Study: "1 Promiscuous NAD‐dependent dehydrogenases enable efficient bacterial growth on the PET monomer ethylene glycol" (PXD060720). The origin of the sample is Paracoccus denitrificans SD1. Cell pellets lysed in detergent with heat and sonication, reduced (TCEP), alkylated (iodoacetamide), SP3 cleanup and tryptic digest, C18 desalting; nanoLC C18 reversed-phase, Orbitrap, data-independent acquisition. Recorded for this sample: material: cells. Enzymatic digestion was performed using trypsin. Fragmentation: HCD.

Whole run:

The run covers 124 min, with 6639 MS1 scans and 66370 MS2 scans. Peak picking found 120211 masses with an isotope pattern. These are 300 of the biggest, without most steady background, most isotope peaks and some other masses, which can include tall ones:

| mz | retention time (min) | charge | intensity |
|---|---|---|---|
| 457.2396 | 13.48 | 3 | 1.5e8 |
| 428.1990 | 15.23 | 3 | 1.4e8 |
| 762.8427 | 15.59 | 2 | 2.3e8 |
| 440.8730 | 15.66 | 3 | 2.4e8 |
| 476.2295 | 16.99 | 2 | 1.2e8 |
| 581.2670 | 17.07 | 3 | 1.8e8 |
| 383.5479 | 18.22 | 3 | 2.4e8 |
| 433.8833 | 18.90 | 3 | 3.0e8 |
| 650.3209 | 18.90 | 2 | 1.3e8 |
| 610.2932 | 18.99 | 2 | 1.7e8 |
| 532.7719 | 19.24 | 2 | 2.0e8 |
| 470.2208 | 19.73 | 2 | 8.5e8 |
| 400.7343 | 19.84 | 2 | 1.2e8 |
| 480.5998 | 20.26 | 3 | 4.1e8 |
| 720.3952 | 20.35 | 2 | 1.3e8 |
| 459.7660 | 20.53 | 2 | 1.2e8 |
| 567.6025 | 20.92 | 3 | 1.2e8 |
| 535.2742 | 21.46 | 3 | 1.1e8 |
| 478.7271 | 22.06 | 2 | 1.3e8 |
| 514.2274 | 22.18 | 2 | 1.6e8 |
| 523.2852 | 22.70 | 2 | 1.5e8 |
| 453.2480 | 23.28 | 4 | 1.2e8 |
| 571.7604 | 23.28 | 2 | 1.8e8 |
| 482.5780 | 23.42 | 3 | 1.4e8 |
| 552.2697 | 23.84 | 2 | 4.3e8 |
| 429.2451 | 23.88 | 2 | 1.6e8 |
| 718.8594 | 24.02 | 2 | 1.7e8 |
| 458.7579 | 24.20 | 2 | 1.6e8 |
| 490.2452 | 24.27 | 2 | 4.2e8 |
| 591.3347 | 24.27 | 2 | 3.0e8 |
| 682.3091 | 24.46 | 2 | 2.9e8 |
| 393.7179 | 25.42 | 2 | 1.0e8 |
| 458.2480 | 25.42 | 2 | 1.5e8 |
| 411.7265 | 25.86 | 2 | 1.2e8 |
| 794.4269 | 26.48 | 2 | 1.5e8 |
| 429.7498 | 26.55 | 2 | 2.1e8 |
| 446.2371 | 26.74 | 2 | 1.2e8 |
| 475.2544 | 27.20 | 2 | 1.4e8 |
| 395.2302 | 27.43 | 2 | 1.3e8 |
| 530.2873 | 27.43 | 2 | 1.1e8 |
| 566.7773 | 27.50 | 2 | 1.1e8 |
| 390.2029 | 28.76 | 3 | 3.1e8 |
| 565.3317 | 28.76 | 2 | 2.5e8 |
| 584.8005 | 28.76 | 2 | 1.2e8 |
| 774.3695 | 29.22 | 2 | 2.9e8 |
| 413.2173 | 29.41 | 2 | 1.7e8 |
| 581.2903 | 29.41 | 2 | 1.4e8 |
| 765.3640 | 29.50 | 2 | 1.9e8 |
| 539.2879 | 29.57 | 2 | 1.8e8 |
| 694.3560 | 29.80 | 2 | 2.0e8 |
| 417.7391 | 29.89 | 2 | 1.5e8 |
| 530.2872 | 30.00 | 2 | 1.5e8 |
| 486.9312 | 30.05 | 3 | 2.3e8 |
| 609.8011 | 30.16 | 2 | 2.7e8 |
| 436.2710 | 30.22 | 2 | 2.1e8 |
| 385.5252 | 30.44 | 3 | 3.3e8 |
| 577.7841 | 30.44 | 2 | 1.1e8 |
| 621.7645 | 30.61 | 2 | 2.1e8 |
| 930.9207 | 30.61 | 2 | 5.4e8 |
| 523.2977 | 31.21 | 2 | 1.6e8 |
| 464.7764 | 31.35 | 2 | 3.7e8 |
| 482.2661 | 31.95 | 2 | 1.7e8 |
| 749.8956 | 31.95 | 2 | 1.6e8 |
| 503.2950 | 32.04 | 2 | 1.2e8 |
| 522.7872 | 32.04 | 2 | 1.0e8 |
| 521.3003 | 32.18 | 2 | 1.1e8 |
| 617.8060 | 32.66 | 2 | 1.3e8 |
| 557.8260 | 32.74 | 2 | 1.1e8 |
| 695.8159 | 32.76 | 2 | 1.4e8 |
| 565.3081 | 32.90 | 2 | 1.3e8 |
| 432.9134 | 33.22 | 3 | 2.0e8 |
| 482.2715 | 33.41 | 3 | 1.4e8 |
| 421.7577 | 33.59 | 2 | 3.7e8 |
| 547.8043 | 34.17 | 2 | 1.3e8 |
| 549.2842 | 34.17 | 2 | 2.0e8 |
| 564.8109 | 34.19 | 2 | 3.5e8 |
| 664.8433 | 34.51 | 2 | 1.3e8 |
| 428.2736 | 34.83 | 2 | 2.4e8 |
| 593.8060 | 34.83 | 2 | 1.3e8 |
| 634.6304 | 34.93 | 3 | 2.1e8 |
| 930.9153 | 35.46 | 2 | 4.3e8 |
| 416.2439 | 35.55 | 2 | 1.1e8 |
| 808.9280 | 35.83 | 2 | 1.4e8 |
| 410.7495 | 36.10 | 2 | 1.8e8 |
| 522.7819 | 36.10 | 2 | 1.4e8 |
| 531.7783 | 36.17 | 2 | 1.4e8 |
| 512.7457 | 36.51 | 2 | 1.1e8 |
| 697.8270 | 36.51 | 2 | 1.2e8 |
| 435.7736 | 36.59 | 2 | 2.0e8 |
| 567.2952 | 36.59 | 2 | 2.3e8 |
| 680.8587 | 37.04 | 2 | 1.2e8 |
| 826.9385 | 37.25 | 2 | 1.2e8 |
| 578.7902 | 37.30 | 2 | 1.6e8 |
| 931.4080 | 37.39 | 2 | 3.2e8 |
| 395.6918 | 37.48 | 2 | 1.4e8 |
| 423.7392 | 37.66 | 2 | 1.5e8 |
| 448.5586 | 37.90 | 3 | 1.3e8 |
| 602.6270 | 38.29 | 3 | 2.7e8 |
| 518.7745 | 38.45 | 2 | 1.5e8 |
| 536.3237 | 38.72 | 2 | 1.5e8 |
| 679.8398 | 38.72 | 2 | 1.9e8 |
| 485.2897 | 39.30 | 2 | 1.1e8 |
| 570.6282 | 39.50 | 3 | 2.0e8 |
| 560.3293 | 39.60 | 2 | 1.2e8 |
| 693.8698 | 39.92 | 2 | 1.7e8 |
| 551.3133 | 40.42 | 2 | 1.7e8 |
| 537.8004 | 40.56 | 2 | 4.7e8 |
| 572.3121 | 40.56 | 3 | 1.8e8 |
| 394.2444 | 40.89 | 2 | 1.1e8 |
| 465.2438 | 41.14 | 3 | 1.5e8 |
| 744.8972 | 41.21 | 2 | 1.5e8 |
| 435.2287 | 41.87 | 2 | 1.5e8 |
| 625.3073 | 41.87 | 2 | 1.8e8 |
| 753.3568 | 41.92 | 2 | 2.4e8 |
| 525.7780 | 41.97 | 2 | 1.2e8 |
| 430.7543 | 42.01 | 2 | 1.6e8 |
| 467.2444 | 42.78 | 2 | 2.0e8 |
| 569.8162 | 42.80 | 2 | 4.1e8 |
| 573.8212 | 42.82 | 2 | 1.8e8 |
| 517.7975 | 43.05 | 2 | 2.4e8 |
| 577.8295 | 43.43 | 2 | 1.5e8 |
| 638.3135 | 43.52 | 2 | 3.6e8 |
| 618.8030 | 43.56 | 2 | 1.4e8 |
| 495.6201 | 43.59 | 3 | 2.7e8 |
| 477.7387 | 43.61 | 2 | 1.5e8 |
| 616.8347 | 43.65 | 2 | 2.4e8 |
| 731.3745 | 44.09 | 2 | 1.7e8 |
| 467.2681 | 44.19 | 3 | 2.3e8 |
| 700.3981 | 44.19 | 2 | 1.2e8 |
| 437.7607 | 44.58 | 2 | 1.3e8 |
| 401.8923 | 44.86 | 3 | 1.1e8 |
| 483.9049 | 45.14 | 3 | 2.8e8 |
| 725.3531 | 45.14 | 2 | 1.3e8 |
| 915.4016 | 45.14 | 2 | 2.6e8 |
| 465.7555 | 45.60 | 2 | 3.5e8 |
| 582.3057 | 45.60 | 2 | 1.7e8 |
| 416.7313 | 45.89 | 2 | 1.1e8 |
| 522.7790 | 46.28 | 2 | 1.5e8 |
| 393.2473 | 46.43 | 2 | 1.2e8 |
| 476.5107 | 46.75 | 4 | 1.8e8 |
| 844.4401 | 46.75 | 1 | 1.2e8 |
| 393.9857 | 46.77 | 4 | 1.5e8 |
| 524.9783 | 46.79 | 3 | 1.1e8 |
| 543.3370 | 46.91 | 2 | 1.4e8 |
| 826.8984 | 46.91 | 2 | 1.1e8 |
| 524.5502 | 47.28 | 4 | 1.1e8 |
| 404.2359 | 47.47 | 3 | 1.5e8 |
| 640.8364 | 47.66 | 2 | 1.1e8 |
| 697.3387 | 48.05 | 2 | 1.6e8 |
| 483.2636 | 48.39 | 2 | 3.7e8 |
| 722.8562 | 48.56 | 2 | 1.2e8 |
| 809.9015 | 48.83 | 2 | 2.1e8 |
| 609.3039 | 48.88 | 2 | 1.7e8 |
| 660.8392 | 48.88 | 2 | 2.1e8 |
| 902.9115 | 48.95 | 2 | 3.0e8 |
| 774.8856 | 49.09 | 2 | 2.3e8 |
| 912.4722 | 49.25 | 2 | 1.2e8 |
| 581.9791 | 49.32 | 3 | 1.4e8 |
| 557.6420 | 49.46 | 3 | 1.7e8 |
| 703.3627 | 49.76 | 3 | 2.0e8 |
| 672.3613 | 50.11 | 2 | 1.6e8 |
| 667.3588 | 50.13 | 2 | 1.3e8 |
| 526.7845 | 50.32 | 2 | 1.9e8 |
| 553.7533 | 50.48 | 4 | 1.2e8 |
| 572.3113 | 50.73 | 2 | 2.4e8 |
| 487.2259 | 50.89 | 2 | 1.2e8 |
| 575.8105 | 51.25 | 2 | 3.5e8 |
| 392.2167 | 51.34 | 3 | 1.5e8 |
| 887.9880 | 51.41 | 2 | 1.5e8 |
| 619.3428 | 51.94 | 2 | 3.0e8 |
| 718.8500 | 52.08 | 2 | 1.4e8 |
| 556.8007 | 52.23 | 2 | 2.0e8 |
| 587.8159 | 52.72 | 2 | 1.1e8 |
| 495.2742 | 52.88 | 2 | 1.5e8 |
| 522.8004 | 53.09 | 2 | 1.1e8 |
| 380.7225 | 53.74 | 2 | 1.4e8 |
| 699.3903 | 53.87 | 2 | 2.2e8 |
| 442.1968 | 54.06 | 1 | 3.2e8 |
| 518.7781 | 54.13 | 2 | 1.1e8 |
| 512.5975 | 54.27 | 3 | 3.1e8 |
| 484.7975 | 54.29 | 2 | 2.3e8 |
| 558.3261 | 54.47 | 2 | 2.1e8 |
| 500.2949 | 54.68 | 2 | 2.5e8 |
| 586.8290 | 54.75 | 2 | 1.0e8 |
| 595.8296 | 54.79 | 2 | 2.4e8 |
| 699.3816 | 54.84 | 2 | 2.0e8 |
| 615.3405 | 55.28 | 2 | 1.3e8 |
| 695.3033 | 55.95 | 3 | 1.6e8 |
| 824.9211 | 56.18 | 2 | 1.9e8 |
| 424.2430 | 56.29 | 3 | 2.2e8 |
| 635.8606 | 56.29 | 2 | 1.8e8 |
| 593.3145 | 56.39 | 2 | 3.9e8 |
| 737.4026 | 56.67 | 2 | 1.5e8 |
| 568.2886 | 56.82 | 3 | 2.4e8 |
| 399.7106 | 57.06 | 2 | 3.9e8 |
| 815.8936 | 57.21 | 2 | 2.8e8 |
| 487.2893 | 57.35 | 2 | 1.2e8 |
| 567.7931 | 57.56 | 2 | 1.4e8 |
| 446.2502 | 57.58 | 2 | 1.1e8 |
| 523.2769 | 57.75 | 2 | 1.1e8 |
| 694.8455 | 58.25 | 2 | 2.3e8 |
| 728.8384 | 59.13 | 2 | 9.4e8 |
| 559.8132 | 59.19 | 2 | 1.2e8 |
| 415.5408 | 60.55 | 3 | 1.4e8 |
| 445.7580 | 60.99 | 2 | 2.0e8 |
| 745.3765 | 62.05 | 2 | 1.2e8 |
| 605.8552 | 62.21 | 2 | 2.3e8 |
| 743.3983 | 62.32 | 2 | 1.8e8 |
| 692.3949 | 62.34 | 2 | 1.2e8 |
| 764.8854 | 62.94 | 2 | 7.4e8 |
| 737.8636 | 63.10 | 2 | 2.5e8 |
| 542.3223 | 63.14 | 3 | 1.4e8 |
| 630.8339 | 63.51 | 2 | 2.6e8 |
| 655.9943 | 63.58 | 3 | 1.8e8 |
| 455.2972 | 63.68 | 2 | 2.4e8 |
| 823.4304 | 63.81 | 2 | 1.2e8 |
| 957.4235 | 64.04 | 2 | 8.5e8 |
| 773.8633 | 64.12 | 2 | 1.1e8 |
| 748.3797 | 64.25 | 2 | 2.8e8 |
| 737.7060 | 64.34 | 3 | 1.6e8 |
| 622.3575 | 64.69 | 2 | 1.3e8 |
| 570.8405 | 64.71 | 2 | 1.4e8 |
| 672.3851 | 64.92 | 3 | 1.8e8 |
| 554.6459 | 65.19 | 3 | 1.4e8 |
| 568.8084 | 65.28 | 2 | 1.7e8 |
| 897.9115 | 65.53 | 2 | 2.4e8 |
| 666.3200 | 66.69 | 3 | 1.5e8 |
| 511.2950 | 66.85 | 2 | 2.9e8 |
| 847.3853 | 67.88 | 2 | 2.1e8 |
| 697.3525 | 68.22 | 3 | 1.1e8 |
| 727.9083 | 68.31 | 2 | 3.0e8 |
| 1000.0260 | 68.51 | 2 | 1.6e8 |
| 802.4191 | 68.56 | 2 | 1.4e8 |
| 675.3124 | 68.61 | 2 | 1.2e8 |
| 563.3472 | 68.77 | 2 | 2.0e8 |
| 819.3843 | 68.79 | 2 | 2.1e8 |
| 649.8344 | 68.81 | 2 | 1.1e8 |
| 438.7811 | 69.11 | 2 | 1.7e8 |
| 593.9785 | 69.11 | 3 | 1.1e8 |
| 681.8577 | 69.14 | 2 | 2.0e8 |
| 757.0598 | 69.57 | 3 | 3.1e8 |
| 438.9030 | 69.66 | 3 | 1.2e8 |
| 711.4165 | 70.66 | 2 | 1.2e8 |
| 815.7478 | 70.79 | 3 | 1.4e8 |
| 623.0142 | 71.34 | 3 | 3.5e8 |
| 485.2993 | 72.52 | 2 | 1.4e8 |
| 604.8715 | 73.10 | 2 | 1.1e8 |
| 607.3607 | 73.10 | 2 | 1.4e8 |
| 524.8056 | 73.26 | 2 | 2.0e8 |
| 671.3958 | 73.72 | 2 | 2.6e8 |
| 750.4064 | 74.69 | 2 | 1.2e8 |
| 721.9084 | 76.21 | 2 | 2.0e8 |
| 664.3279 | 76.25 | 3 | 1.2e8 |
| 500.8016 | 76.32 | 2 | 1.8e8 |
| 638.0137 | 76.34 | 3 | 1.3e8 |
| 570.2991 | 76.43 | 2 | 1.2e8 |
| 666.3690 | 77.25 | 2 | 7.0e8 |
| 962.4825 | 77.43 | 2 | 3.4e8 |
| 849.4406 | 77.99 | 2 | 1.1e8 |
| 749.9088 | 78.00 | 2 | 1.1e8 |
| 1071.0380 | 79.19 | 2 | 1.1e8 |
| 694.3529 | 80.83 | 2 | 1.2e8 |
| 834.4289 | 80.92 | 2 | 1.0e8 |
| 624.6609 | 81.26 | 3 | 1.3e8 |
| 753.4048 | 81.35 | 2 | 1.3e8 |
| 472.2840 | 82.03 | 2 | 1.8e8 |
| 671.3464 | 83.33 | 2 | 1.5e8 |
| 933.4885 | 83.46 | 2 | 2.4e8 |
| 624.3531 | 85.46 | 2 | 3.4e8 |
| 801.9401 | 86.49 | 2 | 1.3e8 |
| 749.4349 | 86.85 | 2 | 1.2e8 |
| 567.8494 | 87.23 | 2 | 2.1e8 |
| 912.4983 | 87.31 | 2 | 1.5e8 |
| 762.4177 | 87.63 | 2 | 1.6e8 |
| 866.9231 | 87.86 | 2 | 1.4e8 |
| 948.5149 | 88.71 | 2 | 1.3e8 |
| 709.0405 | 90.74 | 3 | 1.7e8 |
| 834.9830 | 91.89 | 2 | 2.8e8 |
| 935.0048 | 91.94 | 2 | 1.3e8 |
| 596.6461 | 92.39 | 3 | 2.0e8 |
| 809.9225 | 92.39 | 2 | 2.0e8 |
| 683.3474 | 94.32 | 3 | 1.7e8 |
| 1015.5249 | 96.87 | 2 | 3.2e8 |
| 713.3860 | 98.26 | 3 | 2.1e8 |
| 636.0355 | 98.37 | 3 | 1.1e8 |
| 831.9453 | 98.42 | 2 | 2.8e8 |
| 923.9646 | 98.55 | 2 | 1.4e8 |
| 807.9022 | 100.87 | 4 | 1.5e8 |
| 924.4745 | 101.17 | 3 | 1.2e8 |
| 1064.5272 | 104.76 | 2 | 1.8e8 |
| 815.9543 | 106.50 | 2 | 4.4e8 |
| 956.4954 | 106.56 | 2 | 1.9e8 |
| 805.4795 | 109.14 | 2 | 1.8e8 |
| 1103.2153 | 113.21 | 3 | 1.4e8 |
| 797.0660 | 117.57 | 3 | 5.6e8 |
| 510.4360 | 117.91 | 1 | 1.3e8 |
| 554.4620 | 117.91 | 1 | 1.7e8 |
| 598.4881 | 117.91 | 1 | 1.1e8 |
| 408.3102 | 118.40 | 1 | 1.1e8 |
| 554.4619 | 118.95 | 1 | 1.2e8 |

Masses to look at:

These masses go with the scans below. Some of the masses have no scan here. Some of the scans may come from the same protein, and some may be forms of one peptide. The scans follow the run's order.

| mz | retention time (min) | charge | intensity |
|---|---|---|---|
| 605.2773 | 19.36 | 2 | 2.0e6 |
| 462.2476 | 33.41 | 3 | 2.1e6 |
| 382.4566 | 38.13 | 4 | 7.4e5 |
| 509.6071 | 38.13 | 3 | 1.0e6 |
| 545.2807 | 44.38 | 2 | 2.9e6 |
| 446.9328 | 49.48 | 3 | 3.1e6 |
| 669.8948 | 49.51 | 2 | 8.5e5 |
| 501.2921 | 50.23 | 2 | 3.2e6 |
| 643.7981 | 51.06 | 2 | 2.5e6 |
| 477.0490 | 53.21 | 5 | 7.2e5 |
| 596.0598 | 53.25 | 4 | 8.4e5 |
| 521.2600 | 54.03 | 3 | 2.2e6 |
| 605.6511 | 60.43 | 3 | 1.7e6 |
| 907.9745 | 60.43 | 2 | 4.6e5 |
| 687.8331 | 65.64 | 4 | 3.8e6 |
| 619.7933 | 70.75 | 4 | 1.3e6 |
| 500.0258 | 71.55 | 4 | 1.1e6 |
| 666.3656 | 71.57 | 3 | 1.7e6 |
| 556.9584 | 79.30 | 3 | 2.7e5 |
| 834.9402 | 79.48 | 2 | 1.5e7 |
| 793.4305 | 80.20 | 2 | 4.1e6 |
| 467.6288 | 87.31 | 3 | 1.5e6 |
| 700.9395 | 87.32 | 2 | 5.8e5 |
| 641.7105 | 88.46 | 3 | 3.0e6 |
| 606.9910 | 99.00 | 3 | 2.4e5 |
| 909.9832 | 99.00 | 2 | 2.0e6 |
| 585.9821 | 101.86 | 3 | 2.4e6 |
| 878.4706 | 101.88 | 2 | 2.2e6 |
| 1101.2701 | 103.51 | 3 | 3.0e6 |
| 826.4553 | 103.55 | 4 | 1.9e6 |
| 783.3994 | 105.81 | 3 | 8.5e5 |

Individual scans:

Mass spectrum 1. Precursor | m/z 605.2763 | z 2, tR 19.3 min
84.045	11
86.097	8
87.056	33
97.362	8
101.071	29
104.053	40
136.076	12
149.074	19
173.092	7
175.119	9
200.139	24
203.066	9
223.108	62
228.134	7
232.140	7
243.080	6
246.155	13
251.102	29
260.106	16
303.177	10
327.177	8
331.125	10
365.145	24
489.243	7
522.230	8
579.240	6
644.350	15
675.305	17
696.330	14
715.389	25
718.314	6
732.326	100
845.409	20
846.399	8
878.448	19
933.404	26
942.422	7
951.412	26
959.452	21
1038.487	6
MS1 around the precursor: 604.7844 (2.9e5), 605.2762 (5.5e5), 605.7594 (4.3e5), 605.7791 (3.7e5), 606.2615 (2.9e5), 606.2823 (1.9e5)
Peptide candidates: {"SYNIGGENEAR": "99%"}
Protein: dTDP-glucose 4,6-dehydratase (Pden_2121, A1B3W9)
Peak identities: 175.119 (y1); 246.155 (y2); 489.243 (y4); 675.305 (y6); 732.326 (y7); 845.409 (y8); 959.452 (y9); 251.102 (b2); 365.145 (b3); 942.422 (y9-NH3); 223.108 (a2); 200.139 (internal NI-CO); 228.134 (internal NI); 84.045 (immonium E-H2O); 86.097 (immonium L/I); 87.056 (immonium N); 136.076 (immonium Y)

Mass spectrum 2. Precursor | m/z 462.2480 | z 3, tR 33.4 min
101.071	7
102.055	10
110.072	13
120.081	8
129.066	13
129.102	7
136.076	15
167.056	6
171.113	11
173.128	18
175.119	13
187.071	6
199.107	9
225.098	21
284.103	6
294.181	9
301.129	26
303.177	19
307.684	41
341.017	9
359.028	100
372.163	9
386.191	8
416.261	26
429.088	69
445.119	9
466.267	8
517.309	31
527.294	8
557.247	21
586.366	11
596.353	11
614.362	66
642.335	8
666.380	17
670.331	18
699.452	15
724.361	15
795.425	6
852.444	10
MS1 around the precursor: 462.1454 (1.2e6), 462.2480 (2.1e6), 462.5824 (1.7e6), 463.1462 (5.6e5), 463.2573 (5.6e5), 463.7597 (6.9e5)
Peptide candidates: {"YHAQGLTPTLAGR": "99%"}
Protein: Transcriptional regulator, LysR family (Pden_3454, A1B7N1)
Peak identities: 175.119 (y1); 303.177 (y3); 416.261 (y4); 517.309 (y5); 614.362 (y6); 307.684 (y6++); 301.129 (b2); 372.163 (b3); 557.247 (b5); 670.331 (b6); 386.191 (b7++); 596.353 (y6-H2O); 642.335 (a6); 129.066 (internal AG); 171.113 (internal GL); 199.107 (internal TP); 101.071 (immonium Q); 110.072 (immonium H); 136.076 (immonium Y)

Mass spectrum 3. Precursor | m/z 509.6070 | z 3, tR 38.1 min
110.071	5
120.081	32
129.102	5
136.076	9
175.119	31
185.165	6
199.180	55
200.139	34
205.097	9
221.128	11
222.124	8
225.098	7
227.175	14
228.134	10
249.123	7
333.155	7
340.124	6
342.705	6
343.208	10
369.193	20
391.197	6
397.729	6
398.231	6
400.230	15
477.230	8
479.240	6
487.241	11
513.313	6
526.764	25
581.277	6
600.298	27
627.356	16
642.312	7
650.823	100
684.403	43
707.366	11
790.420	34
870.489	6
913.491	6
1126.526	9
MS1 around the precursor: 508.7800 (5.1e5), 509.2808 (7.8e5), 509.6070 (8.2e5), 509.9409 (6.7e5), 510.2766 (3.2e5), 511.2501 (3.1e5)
Peptide candidates: {"LITFVTDRPGHDR": "99%"}
Protein: dTDP-glucose 4,6-dehydratase (Pden_2121, A1B3W9)
Peak identities: 175.119 (y1); 581.277 (y5); 369.193 (y6++); 477.230 (y8++); 526.764 (y9++); 600.298 (y10++); 650.823 (y11++); 707.366 (y12++); 227.175 (b2); 642.312 (y11-NH3++); 199.180 (a2); 221.128 (internal TF-CO); 249.123 (internal TF); 110.071 (immonium H); 120.081 (immonium F)

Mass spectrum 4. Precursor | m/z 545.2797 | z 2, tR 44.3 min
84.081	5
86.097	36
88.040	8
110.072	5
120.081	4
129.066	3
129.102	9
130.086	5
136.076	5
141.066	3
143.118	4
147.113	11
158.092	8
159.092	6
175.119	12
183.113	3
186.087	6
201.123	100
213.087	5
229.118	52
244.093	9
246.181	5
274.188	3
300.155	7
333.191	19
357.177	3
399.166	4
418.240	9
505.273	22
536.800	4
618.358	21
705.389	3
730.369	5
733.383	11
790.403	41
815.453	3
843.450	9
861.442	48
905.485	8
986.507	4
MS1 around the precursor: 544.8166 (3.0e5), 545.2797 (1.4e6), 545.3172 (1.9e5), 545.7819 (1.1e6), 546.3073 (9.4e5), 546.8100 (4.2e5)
Peptide candidates: {"DLAGDLSGSVR": "99%"}
Protein: Transcriptional regulator, LysR family (Pden_3454, A1B7N1)
Peak identities: 175.119 (y1); 274.188 (y2); 418.240 (y4); 505.273 (y5); 618.358 (y6); 733.383 (y7); 790.403 (y8); 861.442 (y9); 229.118 (b2); 300.155 (b3); 357.177 (b4); 158.092 (y1-NH3); 88.040 (a1); 201.123 (a2); 129.066 (internal AG); 244.093 (internal AGD); 86.097 (immonium L/I)

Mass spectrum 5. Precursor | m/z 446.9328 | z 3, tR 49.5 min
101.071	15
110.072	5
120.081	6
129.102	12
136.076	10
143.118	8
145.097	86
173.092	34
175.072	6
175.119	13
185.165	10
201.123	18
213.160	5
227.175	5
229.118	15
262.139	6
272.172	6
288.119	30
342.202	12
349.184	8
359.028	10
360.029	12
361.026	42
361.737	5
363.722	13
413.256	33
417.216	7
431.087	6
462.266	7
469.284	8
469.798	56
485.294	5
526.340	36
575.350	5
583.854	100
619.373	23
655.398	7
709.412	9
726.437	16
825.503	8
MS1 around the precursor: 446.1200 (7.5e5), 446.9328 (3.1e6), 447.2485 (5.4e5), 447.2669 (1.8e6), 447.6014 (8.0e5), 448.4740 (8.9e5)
Peptide candidates: {"TADILVAAVGRPR": "99%"}
Protein: Bifunctional protein FolD 2 (folD2, A1BBS1) (or a close relative)
Peak identities: 175.119 (y1); 272.172 (y2); 485.294 (y4); 655.398 (y6); 726.437 (y7); 363.722 (y7++); 825.503 (y8); 413.256 (y8++); 469.798 (y9++); 526.340 (y10++); 583.854 (y11++); 619.373 (y12++); 173.092 (b2); 288.119 (b3); 709.412 (y7-NH3); 145.097 (a2); 185.165 (internal LV-CO); 201.123 (internal DI-CO); 213.160 (internal LV); 227.175 (internal IL); 229.118 (internal DI); 342.202 (internal DIL)

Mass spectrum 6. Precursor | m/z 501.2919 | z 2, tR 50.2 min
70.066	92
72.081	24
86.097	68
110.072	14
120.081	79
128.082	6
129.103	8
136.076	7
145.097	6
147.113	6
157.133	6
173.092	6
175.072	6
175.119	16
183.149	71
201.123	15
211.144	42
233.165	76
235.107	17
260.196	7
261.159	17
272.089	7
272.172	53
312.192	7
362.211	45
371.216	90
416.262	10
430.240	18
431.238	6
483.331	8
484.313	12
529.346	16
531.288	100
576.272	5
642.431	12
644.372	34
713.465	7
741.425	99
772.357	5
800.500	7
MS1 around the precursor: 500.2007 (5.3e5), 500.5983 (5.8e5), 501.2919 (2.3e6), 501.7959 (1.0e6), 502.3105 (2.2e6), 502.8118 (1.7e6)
Peptide candidates: {"FLPLTGTPR": "99%"}
Protein: Transcriptional regulator, LysR family (Pden_3454, A1B7N1)
Peak identities: 175.119 (y1); 272.172 (y2); 430.240 (y4); 531.288 (y5); 644.372 (y6); 741.425 (y7); 371.216 (y7++); 261.159 (b2); 362.211 (y7-H2O++); 233.165 (a2); 183.149 (internal LP-CO); 211.144 (internal LP); 312.192 (internal PLT); 70.066 (immonium P); 86.097 (immonium L/I); 120.081 (immonium F)

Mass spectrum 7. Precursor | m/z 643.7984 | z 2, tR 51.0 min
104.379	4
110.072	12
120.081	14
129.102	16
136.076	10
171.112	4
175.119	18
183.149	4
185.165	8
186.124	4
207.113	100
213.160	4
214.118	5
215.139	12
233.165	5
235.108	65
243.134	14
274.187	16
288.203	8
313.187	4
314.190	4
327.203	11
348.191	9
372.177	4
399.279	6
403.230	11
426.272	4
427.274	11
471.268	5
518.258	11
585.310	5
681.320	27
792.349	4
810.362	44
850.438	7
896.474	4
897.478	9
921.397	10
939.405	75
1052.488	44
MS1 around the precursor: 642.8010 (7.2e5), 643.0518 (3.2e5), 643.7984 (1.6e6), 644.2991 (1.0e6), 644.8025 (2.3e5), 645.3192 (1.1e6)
Peptide candidates: {"SFIEEYDEVR": "99%"}
Protein: Transcriptional regulator, LysR family (Pden_3454, A1B7N1)
Peak identities: 175.119 (y1); 274.187 (y2); 403.230 (y3); 518.258 (y4); 681.320 (y5); 810.362 (y6); 939.405 (y7); 1052.488 (y8); 235.108 (b2); 348.191 (b3); 792.349 (y6-H2O); 921.397 (y7-H2O); 207.113 (a2); 215.139 (internal IE-CO); 243.134 (internal IE); 372.177 (internal IEE); 120.081 (immonium F); 136.076 (immonium Y)

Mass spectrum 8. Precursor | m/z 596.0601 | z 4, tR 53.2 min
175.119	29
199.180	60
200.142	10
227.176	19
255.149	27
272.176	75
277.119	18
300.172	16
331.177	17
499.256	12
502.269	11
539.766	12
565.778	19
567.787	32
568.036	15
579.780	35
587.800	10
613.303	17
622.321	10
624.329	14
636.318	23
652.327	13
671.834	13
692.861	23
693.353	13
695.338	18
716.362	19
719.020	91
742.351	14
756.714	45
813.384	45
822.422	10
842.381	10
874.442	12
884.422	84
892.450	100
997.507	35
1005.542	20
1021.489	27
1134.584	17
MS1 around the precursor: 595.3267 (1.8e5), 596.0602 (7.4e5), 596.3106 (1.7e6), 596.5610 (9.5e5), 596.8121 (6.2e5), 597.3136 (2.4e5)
Peptide candidates: {"ILAEHRPDAIMHLAAESHVDR": "99%"}
Protein: dTDP-glucose 4,6-dehydratase (Pden_2121, A1B3W9)
Peak identities: 175.119 (y1); 613.303 (y5); 742.351 (y6); 813.384 (y7); 884.422 (y8); 997.507 (y9); 499.256 (y9++); 567.787 (y10++); 652.327 (y17+++); 695.338 (y18+++); 719.020 (y19+++); 756.714 (y20+++); 227.176 (b2); 502.269 (b9++); 624.329 (b11++); 692.861 (b12++); 716.362 (y13-H2O++); 199.180 (a2)

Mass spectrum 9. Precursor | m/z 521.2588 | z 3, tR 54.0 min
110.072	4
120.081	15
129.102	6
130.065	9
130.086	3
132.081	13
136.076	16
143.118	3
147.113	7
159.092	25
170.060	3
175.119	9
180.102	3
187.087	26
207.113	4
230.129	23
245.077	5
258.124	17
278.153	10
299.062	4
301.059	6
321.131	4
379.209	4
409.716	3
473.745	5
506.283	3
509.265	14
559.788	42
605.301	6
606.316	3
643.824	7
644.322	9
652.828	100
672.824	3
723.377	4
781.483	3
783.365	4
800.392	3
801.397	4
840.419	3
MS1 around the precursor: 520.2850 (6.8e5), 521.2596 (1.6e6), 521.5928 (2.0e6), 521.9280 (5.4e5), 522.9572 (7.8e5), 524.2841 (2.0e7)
Peptide candidates: {"AWWTAQGRPEGFR": "99%"}
Protein: dTDP-glucose 4,6-dehydratase (Pden_2121, A1B3W9)
Peak identities: 175.119 (y1); 379.209 (y3); 605.301 (y5); 409.716 (y7++); 473.745 (y8++); 509.265 (y9++); 559.788 (y10++); 652.828 (y11++); 258.124 (b2); 801.397 (y7-NH3); 643.824 (y11-H2O++); 230.129 (a2); 120.081 (immonium F); 159.092 (immonium W); 644.322 (y11-H2O++ isotope)

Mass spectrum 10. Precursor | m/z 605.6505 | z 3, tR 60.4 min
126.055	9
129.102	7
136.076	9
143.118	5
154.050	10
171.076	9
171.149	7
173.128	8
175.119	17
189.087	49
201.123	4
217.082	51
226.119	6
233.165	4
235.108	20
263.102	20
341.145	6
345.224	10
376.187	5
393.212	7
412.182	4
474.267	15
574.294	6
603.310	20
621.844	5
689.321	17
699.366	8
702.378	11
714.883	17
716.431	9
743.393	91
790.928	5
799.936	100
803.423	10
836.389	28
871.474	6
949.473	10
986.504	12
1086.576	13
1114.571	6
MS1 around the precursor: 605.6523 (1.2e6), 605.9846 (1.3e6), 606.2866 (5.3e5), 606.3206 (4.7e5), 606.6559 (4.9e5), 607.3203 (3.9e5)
Peptide candidates: {"SELGWRPSVTVEEGLR": "99%"}
Protein: dTDP-glucose 4,6-dehydratase (Pden_2121, A1B3W9)
Peak identities: 175.119 (y1); 345.224 (y3); 474.267 (y4); 603.310 (y5); 702.378 (y6); 803.423 (y7); 1086.576 (y10); 621.844 (y11++); 714.883 (y12++); 743.393 (y13++); 799.936 (y14++); 217.082 (b2); 393.212 (y7-H2O++); 790.928 (y14-H2O++); 189.087 (a2); 173.128 (internal VT-CO); 201.123 (internal VT)
Probably co-isolated: DFLFDEAQAR [z=2] - 263.102 (b2); 376.187 (b3); 574.294 (y5); 689.321 (y6); 836.389 (y7); 949.473 (y8)

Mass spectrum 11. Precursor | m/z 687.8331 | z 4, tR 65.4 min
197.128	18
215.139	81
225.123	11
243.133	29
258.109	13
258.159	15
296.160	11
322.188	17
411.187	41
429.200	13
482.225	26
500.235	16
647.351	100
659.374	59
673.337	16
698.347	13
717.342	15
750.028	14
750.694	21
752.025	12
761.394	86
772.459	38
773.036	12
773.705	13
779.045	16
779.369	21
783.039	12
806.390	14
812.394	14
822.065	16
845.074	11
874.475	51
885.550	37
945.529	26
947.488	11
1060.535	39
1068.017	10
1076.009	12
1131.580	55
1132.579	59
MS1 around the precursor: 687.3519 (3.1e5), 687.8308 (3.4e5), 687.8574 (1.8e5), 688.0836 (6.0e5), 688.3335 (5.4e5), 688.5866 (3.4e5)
Peptide candidates: unassigned

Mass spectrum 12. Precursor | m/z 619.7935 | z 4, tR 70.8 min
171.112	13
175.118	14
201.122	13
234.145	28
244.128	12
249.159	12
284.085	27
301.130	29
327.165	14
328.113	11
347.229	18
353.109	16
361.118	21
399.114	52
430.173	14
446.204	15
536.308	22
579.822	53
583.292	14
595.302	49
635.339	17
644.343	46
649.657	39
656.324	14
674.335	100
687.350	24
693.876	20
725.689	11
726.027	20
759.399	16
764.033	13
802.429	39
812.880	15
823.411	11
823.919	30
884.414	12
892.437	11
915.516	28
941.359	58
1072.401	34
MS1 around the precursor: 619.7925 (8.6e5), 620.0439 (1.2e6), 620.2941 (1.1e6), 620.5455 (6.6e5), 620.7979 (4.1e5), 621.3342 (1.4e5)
Peptide candidates: no peptide assigned

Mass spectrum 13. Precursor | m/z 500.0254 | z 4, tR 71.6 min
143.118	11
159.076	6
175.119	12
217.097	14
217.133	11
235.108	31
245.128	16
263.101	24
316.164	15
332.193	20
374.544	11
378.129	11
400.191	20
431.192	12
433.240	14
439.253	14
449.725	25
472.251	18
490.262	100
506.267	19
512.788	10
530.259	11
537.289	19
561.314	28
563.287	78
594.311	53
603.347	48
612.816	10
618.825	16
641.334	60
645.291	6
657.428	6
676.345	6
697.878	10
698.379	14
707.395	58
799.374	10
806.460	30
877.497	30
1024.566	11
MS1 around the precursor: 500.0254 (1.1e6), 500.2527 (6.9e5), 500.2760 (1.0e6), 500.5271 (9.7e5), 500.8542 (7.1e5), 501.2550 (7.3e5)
Peptide candidates: {"KDVDGFHVLNVGLLGTGQK": "99%"}
Protein: Bifunctional protein FolD 2 (folD2, A1BBS1) (or a close relative)
Peak identities: 332.193 (y3); 433.240 (y4); 490.262 (y5); 603.347 (y6); 799.374 (b7); 400.191 (b7++); 449.725 (b8++); 506.267 (b9++); 563.287 (b10++); 641.334 (b12++); 697.878 (b13++); 472.251 (y5-H2O); 645.291 (b6-NH3); 159.076 (internal GT); 698.379 (b13++ isotope)
Probably co-isolated: FDDPFAVLGPHQR [z=3] - 175.119 (y1); 263.101 (b2); 378.129 (b3); 537.289 (y4); 594.311 (y5); 707.395 (y6); 806.460 (y7); 877.497 (y8); 1024.566 (y9)

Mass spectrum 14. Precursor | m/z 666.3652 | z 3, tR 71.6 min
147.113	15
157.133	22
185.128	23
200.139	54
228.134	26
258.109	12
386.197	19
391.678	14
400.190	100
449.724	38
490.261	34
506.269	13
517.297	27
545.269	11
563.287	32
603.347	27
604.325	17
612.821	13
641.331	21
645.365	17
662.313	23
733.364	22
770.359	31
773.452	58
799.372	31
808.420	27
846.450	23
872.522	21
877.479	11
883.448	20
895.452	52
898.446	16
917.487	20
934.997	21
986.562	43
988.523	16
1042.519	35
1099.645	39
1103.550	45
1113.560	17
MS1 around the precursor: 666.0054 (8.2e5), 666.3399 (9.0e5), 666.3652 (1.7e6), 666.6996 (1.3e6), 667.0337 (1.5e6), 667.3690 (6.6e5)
Same neutral mass as scan 13, in a different charge state and at about the same time. Recurring here: that scan's b7, b7++, b8++, b9++, b10++, b12++, y5 and y6.
Peptide candidates: {"KDVDGFHVLNVGLLGTGQK": "99%"}
Protein: Bifunctional protein FolD 2 (folD2, A1BBS1) (or a close relative)
Peak identities: 147.113 (y1); 490.261 (y5); 603.347 (y6); 773.452 (y8); 872.522 (y9); 986.562 (y10); 1099.645 (y11); 877.479 (y17++); 934.997 (y18++); 662.313 (b6); 799.372 (b7); 400.190 (b7++); 898.446 (b8); 449.724 (b8++); 506.269 (b9++); 563.287 (b10++); 612.821 (b11++); 641.331 (b12++); 391.678 (b7-NH3++); 200.139 (internal LN-CO); 228.134 (internal LN)
Probably co-isolated: ALAEQGAELAFSYQGEALK [z=3] - 185.128 (b2); 517.297 (y5); 808.420 (y7); 883.448 (b9); 895.452 (y8); 1042.519 (y9); 1113.560 (y10)

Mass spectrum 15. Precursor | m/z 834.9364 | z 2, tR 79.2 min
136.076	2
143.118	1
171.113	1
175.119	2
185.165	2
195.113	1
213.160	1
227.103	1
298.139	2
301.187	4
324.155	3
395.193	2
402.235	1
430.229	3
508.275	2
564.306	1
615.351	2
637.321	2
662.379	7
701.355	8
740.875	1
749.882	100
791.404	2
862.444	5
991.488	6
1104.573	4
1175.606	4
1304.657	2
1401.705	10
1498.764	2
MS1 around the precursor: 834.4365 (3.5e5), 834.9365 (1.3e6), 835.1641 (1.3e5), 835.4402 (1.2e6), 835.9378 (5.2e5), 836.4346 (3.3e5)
Peptide candidates: {"VAPPEALEAETMALAR": "99%"}
Protein: Enoyl-CoA hydratase domain-containing protein 3, mitochondrial (Pden_2967, A1B6A7)
Peak identities: 175.119 (y1); 791.404 (y7); 862.444 (y8); 991.488 (y9); 1104.573 (y10); 1175.606 (y11); 1304.657 (y12); 1401.705 (y13); 701.355 (y13++); 1498.764 (y14); 749.882 (y14++); 171.113 (b2); 740.875 (y14-H2O++); 143.118 (a2); 195.113 (internal PP); 227.103 (internal PE); 298.139 (internal PEA); 324.155 (internal PPE); 395.193 (internal APPE); 508.275 (internal PPEAL); 637.321 (internal PPEALE)

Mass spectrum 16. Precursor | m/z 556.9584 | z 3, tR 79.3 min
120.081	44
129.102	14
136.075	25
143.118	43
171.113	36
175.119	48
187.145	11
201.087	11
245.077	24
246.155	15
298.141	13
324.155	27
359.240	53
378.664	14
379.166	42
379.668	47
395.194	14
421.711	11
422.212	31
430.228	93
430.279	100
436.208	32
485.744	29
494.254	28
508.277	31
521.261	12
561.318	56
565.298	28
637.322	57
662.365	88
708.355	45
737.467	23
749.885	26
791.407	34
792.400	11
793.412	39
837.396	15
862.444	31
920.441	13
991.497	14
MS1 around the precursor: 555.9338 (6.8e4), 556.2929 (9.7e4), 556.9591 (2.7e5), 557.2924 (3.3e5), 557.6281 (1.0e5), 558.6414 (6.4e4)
The same neutral mass as scan 15, at another charge and at about the same time. Shared peaks include that scan's b2, y1, y7, y8, y9 and y14++.
Peptide candidates: {"VAPPEALEAETMALAR": "99%"}
Protein: Enoyl-CoA hydratase domain-containing protein 3, mitochondrial (Pden_2967, A1B6A7)
Peak identities: 175.119 (y1); 246.155 (y2); 359.240 (y3); 430.279 (y4); 561.318 (y5); 662.365 (y6); 791.407 (y7); 862.444 (y8); 991.497 (y9); 749.885 (y14++); 171.113 (b2); 565.298 (b6); 143.118 (a2); 201.087 (internal EA); 298.141 (internal PEA); 324.155 (internal PPE); 395.194 (internal APPE); 508.277 (internal PPEAL); 637.322 (internal PPEALE)

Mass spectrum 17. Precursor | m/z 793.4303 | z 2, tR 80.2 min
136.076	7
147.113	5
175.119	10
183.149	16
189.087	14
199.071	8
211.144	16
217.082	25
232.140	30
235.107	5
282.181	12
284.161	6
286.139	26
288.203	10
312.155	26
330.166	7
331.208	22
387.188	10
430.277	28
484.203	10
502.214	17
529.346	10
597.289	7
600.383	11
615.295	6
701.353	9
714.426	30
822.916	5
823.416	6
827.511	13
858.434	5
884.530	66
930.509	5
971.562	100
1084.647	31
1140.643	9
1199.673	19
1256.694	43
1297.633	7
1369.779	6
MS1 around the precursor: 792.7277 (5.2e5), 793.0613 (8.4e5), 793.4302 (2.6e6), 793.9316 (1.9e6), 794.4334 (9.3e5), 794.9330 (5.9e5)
Peptide candidates: {"DTLGDLSGLNAVVVGR": "99%"}
Protein: Bifunctional protein FolD 2 (folD2, A1BBS1) (or a close relative)
Peak identities: 175.119 (y1); 232.140 (y2); 331.208 (y3); 430.277 (y4); 529.346 (y5); 600.383 (y6); 714.426 (y7); 827.511 (y8); 884.530 (y9); 971.562 (y10); 1084.647 (y11); 1199.673 (y12); 1256.694 (y13); 1369.779 (y14); 217.082 (b2); 330.166 (b3); 387.188 (b4); 502.214 (b5); 615.295 (b6); 199.071 (b2-H2O); 312.155 (b3-H2O); 484.203 (b5-H2O); 597.289 (b6-H2O); 189.087 (a2); 286.139 (internal LGD)

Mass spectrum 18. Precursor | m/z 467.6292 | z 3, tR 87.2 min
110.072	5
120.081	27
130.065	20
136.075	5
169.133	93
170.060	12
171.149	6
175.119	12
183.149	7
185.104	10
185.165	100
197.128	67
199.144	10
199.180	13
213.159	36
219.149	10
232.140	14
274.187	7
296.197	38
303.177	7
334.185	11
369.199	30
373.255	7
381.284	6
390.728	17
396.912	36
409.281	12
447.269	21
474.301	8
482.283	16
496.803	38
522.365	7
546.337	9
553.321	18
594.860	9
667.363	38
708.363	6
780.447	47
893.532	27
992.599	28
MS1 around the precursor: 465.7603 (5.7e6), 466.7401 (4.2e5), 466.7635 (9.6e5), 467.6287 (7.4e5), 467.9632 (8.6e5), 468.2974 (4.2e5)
Peptide candidates: {"LVPVVILNALHGR": "99%"}
Protein: dTDP-glucose 4,6-dehydratase (Pden_2121, A1B3W9)
Peak identities: 175.119 (y1); 232.140 (y2); 369.199 (y3); 185.104 (y3++); 482.283 (y4); 553.321 (y5); 667.363 (y6); 334.185 (y6++); 780.447 (y7); 390.728 (y7++); 893.532 (y8); 447.269 (y8++); 992.599 (y9); 496.803 (y9++); 546.337 (y10++); 594.860 (y11++); 396.912 (y11+++); 213.159 (b2); 409.281 (b4); 185.165 (a2); 381.284 (a4); 169.133 (internal VP-CO); 171.149 (internal VV-CO); 197.128 (internal VP); 199.144 (internal VV); 296.197 (internal VPV); 522.365 (internal PVVIL); 110.072 (immonium H)

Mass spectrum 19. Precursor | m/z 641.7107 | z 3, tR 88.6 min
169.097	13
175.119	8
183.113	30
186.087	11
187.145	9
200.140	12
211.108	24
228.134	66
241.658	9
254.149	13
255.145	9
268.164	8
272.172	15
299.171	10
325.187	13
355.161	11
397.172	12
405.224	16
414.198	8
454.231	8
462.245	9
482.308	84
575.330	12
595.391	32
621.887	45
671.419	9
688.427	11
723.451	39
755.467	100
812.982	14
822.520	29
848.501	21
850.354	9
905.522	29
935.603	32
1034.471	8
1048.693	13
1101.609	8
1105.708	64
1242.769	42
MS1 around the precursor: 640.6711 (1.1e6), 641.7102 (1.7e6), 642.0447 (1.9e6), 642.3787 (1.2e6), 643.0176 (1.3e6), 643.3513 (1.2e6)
Peptide candidates: {"LNADPAVHGILVQLPLPR": "99%"}
Protein: Bifunctional protein FolD 2 (folD2, A1BBS1) (or a close relative)
Peak identities: 175.119 (y1); 272.172 (y2); 482.308 (y4); 241.658 (y4++); 595.391 (y5); 723.451 (y6); 822.520 (y7); 935.603 (y8); 1048.693 (y9); 1105.708 (y10); 1242.769 (y11); 621.887 (y11++); 671.419 (y12++); 755.467 (y14++); 812.982 (y15++); 848.501 (y16++); 905.522 (y17++); 228.134 (b2); 299.171 (b3); 414.198 (b4); 1101.609 (b11); 255.145 (y2-NH3); 211.108 (b2-NH3); 397.172 (b4-NH3); 200.140 (a2); 169.097 (internal PA); 186.087 (internal NA); 268.164 (internal PAV); 355.161 (internal ADPA); 405.224 (internal PAVH); 462.245 (internal PAVHG); 575.330 (internal PAVHGI)

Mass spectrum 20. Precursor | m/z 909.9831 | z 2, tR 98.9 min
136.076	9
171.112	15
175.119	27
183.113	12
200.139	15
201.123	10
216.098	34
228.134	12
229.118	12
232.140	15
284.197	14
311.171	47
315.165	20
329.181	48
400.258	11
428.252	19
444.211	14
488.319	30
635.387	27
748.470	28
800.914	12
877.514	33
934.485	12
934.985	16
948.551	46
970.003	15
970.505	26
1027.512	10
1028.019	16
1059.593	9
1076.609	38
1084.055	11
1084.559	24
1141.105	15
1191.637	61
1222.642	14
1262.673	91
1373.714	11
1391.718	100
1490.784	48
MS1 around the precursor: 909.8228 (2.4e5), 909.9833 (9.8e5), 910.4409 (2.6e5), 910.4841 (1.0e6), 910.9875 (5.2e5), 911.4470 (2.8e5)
Peptide candidates: {"ISQVEADQAELFSLLR": "99%"}
Protein: Transcriptional regulator, LysR family (Pden_3454, A1B7N1)
Peak identities: 175.119 (y1); 488.319 (y4); 635.387 (y5); 748.470 (y6); 877.514 (y7); 948.551 (y8); 1076.609 (y9); 1191.637 (y10); 1262.673 (y11); 1391.718 (y12); 1490.784 (y13); 201.123 (b2); 329.181 (b3); 428.252 (b4); 1373.714 (y12-H2O); 800.914 (y14-H2O++); 183.113 (b2-H2O); 311.171 (b3-H2O); 400.258 (a4); 200.139 (internal QV-CO); 216.098 (internal SQ); 228.134 (internal QV); 229.118 (internal VE); 315.165 (internal SQV); 444.211 (internal SQVE)

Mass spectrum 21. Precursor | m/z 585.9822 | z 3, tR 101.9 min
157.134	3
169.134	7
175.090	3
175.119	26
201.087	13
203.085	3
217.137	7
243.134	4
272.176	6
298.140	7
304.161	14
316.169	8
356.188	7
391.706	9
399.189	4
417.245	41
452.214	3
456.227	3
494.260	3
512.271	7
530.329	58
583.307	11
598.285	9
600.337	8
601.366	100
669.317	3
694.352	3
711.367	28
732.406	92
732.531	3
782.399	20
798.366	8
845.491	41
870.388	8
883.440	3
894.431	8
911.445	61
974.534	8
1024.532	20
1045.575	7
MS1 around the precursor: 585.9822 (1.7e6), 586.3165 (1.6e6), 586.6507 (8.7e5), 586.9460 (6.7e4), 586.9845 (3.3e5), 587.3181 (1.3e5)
Peptide candidates: {"LPAETAQAELMALIER": "99%"}
Protein: Bifunctional protein FolD 2 (folD2, A1BBS1) (or a close relative)
Peak identities: 175.119 (y1); 304.161 (y2); 417.245 (y3); 530.329 (y4); 601.366 (y5); 732.406 (y6); 845.491 (y7); 974.534 (y8); 1045.575 (y9); 512.271 (b5); 583.307 (b6); 711.367 (b7); 782.399 (b8); 911.445 (b9); 1024.532 (b10); 494.260 (b5-H2O); 175.090 (internal MA-CO); 201.087 (internal AE); 203.085 (internal MA); 243.134 (internal EL); 298.140 (internal PAE); 316.169 (internal LMA); 399.189 (internal PAET); 598.285 (internal PAETAQ)

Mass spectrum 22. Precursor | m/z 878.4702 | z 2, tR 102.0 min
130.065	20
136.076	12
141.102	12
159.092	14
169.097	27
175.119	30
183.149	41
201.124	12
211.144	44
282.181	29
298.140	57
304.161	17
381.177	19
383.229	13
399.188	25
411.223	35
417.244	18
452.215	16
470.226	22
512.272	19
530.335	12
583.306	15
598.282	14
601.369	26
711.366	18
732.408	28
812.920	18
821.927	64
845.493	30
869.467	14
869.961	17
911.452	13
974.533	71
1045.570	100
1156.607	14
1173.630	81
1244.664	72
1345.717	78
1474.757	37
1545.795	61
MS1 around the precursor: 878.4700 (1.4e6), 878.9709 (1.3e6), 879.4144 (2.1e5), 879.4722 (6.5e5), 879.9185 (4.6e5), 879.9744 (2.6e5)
Same neutral mass as scan 21, in a different charge state and at about the same time. Recurring here: that scan's y2, y3, y4, y5, y6, y7, y8 and y9.
Peptide candidates: {"LPAETAQAELMALIER": "99%"}
Protein: Bifunctional protein FolD 2 (folD2, A1BBS1) (or a close relative)
Peak identities: 175.119 (y1); 304.161 (y2); 417.244 (y3); 530.335 (y4); 601.369 (y5); 732.408 (y6); 845.493 (y7); 974.533 (y8); 1045.570 (y9); 1173.630 (y10); 1244.664 (y11); 1345.717 (y12); 1474.757 (y13); 1545.795 (y14); 821.927 (y15++); 211.144 (b2); 282.181 (b3); 411.223 (b4); 512.272 (b5); 583.306 (b6); 711.366 (b7); 911.452 (b9); 1156.607 (y10-NH3); 812.920 (y15-H2O++); 183.149 (a2); 383.229 (a4); 869.467 (prec-H2O++); 869.961 (prec-NH3++); 141.102 (internal PA-CO); 169.097 (internal PA); 298.140 (internal PAE); 399.188 (internal PAET); 470.226 (internal PAETA); 598.282 (internal PAETAQ)

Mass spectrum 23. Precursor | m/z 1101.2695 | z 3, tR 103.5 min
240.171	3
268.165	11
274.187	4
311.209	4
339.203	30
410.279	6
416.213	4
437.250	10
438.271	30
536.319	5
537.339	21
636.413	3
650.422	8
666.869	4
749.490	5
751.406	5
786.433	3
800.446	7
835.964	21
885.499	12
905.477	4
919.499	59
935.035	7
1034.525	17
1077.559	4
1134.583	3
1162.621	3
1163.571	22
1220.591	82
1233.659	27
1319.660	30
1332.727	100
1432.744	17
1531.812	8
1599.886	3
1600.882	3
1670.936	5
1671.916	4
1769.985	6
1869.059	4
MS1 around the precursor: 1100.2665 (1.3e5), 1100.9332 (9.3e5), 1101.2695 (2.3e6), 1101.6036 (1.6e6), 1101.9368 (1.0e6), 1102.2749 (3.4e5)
Peptide candidates: {"VASAVAGLEAAHGVVPGLAVVLVGEDPASQVYVR at M+1": "98%"}
Protein: Bifunctional protein FolD 2 (folD2, A1BBS1) (or a close relative)
Peak identities: 274.187 (y2); 437.250 (y3); 536.319 (y4); 751.406 (y6); 919.499 (y8); 1034.525 (y9); 1163.571 (y10); 1220.591 (y11); 1319.660 (y12); 1432.744 (y13); 1531.812 (y14); 1077.559 (b12); 1134.583 (b13); 1233.659 (b14); 1332.727 (b15); 666.869 (b15++); 1599.886 (b18); 800.446 (b18++); 1670.936 (b19); 835.964 (b19++); 1769.985 (b20); 885.499 (b20++); 1869.059 (b21); 935.035 (b21++); 268.165 (internal PGL); 339.203 (internal PGLA); 438.271 (internal PGLAV); 537.339 (internal PGLAVV); 1600.882 (b18 isotope)

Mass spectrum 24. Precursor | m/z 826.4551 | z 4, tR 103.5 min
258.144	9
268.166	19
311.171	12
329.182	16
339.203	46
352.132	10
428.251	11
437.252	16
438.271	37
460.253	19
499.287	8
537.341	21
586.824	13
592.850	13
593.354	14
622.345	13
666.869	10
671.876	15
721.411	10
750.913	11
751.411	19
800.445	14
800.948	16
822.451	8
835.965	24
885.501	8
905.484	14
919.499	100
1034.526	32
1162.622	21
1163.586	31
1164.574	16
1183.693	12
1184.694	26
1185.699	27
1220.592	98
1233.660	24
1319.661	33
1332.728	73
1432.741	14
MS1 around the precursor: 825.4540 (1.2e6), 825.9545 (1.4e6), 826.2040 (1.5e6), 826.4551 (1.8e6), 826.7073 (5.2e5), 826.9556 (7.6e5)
Peptide candidates: {"VASAVAGLEAAHGVVPGLAVVLVGEDPASQVYVR at M+2": "99%"}
Protein: Bifunctional protein FolD 2 (folD2, A1BBS1) (or a close relative)
Peak identities: 437.252 (y3); 751.411 (y6); 822.451 (y7); 919.499 (y8); 460.253 (y8++); 1034.526 (y9); 1220.592 (y11); 1319.661 (y12); 1432.741 (y13); 258.144 (b3); 329.182 (b4); 428.251 (b5); 499.287 (b6); 1233.660 (b14); 1332.728 (b15); 666.869 (b15++); 800.445 (b18++); 835.965 (b19++); 885.501 (b20++); 311.171 (b4-H2O); 268.166 (internal PGL); 339.203 (internal PGLA); 438.271 (internal PGLAV); 537.341 (internal PGLAVV); 800.948 (b18++ isotope)

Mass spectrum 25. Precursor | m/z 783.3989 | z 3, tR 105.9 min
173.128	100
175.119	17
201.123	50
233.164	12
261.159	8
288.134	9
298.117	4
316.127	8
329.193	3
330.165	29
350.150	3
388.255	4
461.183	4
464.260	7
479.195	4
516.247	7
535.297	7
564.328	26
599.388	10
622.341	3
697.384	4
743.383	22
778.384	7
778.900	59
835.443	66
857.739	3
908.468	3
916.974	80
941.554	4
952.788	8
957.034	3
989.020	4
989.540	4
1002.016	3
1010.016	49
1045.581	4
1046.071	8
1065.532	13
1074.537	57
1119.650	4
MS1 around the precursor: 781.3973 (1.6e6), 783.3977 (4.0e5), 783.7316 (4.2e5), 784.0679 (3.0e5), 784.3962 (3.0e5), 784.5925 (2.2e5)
Peptide candidates: {"TVEWYLANEDWWRPLLTR": "99%"}
Protein: dTDP-glucose 4,6-dehydratase (Pden_2121, A1B3W9)
Peak identities: 175.119 (y1); 599.388 (y5); 564.328 (y8++); 743.383 (y11++); 778.900 (y12++); 835.443 (y13++); 916.974 (y14++); 1010.016 (y15++); 1074.537 (y16++); 201.123 (b2); 330.165 (b3); 516.247 (b4); 908.468 (y14-NH3++); 1065.532 (y16-H2O++); 173.128 (a2); 288.134 (internal EW-CO); 298.117 (internal EW-H2O); 316.127 (internal EW); 350.150 (internal WY); 461.183 (internal EWY-H2O); 479.195 (internal EWY)

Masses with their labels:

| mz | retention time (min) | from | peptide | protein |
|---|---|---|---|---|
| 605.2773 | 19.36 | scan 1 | SYNIGGENEAR | dTDP-glucose 4,6-dehydratase (A1B3W9) |
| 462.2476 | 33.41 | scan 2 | YHAQGLTPTLAGR | Transcriptional regulator, LysR family (A1B7N1) |
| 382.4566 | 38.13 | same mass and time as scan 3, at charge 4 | LITFVTDRPGHDR | dTDP-glucose 4,6-dehydratase (A1B3W9) |
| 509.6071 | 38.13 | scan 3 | LITFVTDRPGHDR | dTDP-glucose 4,6-dehydratase (A1B3W9) |
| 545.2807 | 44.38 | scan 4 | DLAGDLSGSVR | Transcriptional regulator, LysR family (A1B7N1) |
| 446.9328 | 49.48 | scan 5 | TADILVAAVGRPR | folD2 (or a close relative) |
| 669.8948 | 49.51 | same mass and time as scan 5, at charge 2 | TADILVAAVGRPR | folD2 (or a close relative) |
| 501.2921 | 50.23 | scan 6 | FLPLTGTPR | Transcriptional regulator, LysR family (A1B7N1) |
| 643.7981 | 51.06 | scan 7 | SFIEEYDEVR | Transcriptional regulator, LysR family (A1B7N1) |
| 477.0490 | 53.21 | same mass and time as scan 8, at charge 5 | ILAEHRPDAIMHLAAESHVDR | dTDP-glucose 4,6-dehydratase (A1B3W9) |
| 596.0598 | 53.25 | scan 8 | ILAEHRPDAIMHLAAESHVDR | dTDP-glucose 4,6-dehydratase (A1B3W9) |
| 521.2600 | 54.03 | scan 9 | AWWTAQGRPEGFR | dTDP-glucose 4,6-dehydratase (A1B3W9) |
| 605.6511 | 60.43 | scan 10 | SELGWRPSVTVEEGLR | dTDP-glucose 4,6-dehydratase (A1B3W9) |
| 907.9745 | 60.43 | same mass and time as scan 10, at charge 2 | SELGWRPSVTVEEGLR | dTDP-glucose 4,6-dehydratase (A1B3W9) |
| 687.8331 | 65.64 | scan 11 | unassigned | - |
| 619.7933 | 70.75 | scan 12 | unassigned | - |
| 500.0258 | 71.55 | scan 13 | KDVDGFHVLNVGLLGTGQK | folD2 (or a close relative) |
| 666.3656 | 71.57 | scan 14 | KDVDGFHVLNVGLLGTGQK | folD2 (or a close relative) |
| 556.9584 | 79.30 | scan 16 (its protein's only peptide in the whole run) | VAPPEALEAETMALAR | Enoyl-CoA hydratase domain-containing protein 3, mitochondrial (A1B6A7) (rests on one peptide) |
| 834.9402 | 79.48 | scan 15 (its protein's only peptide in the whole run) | VAPPEALEAETMALAR | Enoyl-CoA hydratase domain-containing protein 3, mitochondrial (A1B6A7) (rests on one peptide) |
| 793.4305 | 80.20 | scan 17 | DTLGDLSGLNAVVVGR | folD2 (or a close relative) |
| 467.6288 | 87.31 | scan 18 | LVPVVILNALHGR | dTDP-glucose 4,6-dehydratase (A1B3W9) |
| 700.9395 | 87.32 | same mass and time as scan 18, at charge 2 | LVPVVILNALHGR | dTDP-glucose 4,6-dehydratase (A1B3W9) |
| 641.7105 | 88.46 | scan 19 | LNADPAVHGILVQLPLPR | folD2 (or a close relative) |
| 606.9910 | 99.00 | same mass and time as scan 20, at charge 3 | ISQVEADQAELFSLLR | Transcriptional regulator, LysR family (A1B7N1) |
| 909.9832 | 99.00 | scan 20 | ISQVEADQAELFSLLR | Transcriptional regulator, LysR family (A1B7N1) |
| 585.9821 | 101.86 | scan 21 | LPAETAQAELMALIER | folD2 (or a close relative) |
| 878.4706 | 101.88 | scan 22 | LPAETAQAELMALIER | folD2 (or a close relative) |
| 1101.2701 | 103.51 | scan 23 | VASAVAGLEAAHGVVPGLAVVLVGEDPASQVYVR at M+1 | folD2 (or a close relative) |
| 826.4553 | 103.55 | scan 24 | VASAVAGLEAAHGVVPGLAVVLVGEDPASQVYVR at M+2 | folD2 (or a close relative) |
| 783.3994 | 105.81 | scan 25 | TVEWYLANEDWWRPLLTR | dTDP-glucose 4,6-dehydratase (A1B3W9) |

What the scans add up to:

- Scans 1, 3, 8, 9, 10, 18 and 25: 7 peptides of dTDP-glucose 4,6-dehydratase (Pden_2121, A1B3W9). These scans cover residues 67-87, 112-124, 195-207, 243-253, 278-290, 301-316 and 318-335 of its 345 residues.
- Scans 2, 4, 6, 7 and 20: 5 peptides of Transcriptional regulator, LysR family (Pden_3454, A1B7N1). These scans cover residues 149-161, 179-189, 211-236 and 355-363 of its 418 residues.
- Scans 5, 13, 14, 17, 19, 21, 22, 23 and 24: 6 peptides of Bifunctional protein FolD 2 (folD2, A1BBS1). These scans cover residues 23-56, 74-107, 122-140, 156-171 and 206-218 of its 302 residues. Each could also come from a close relative.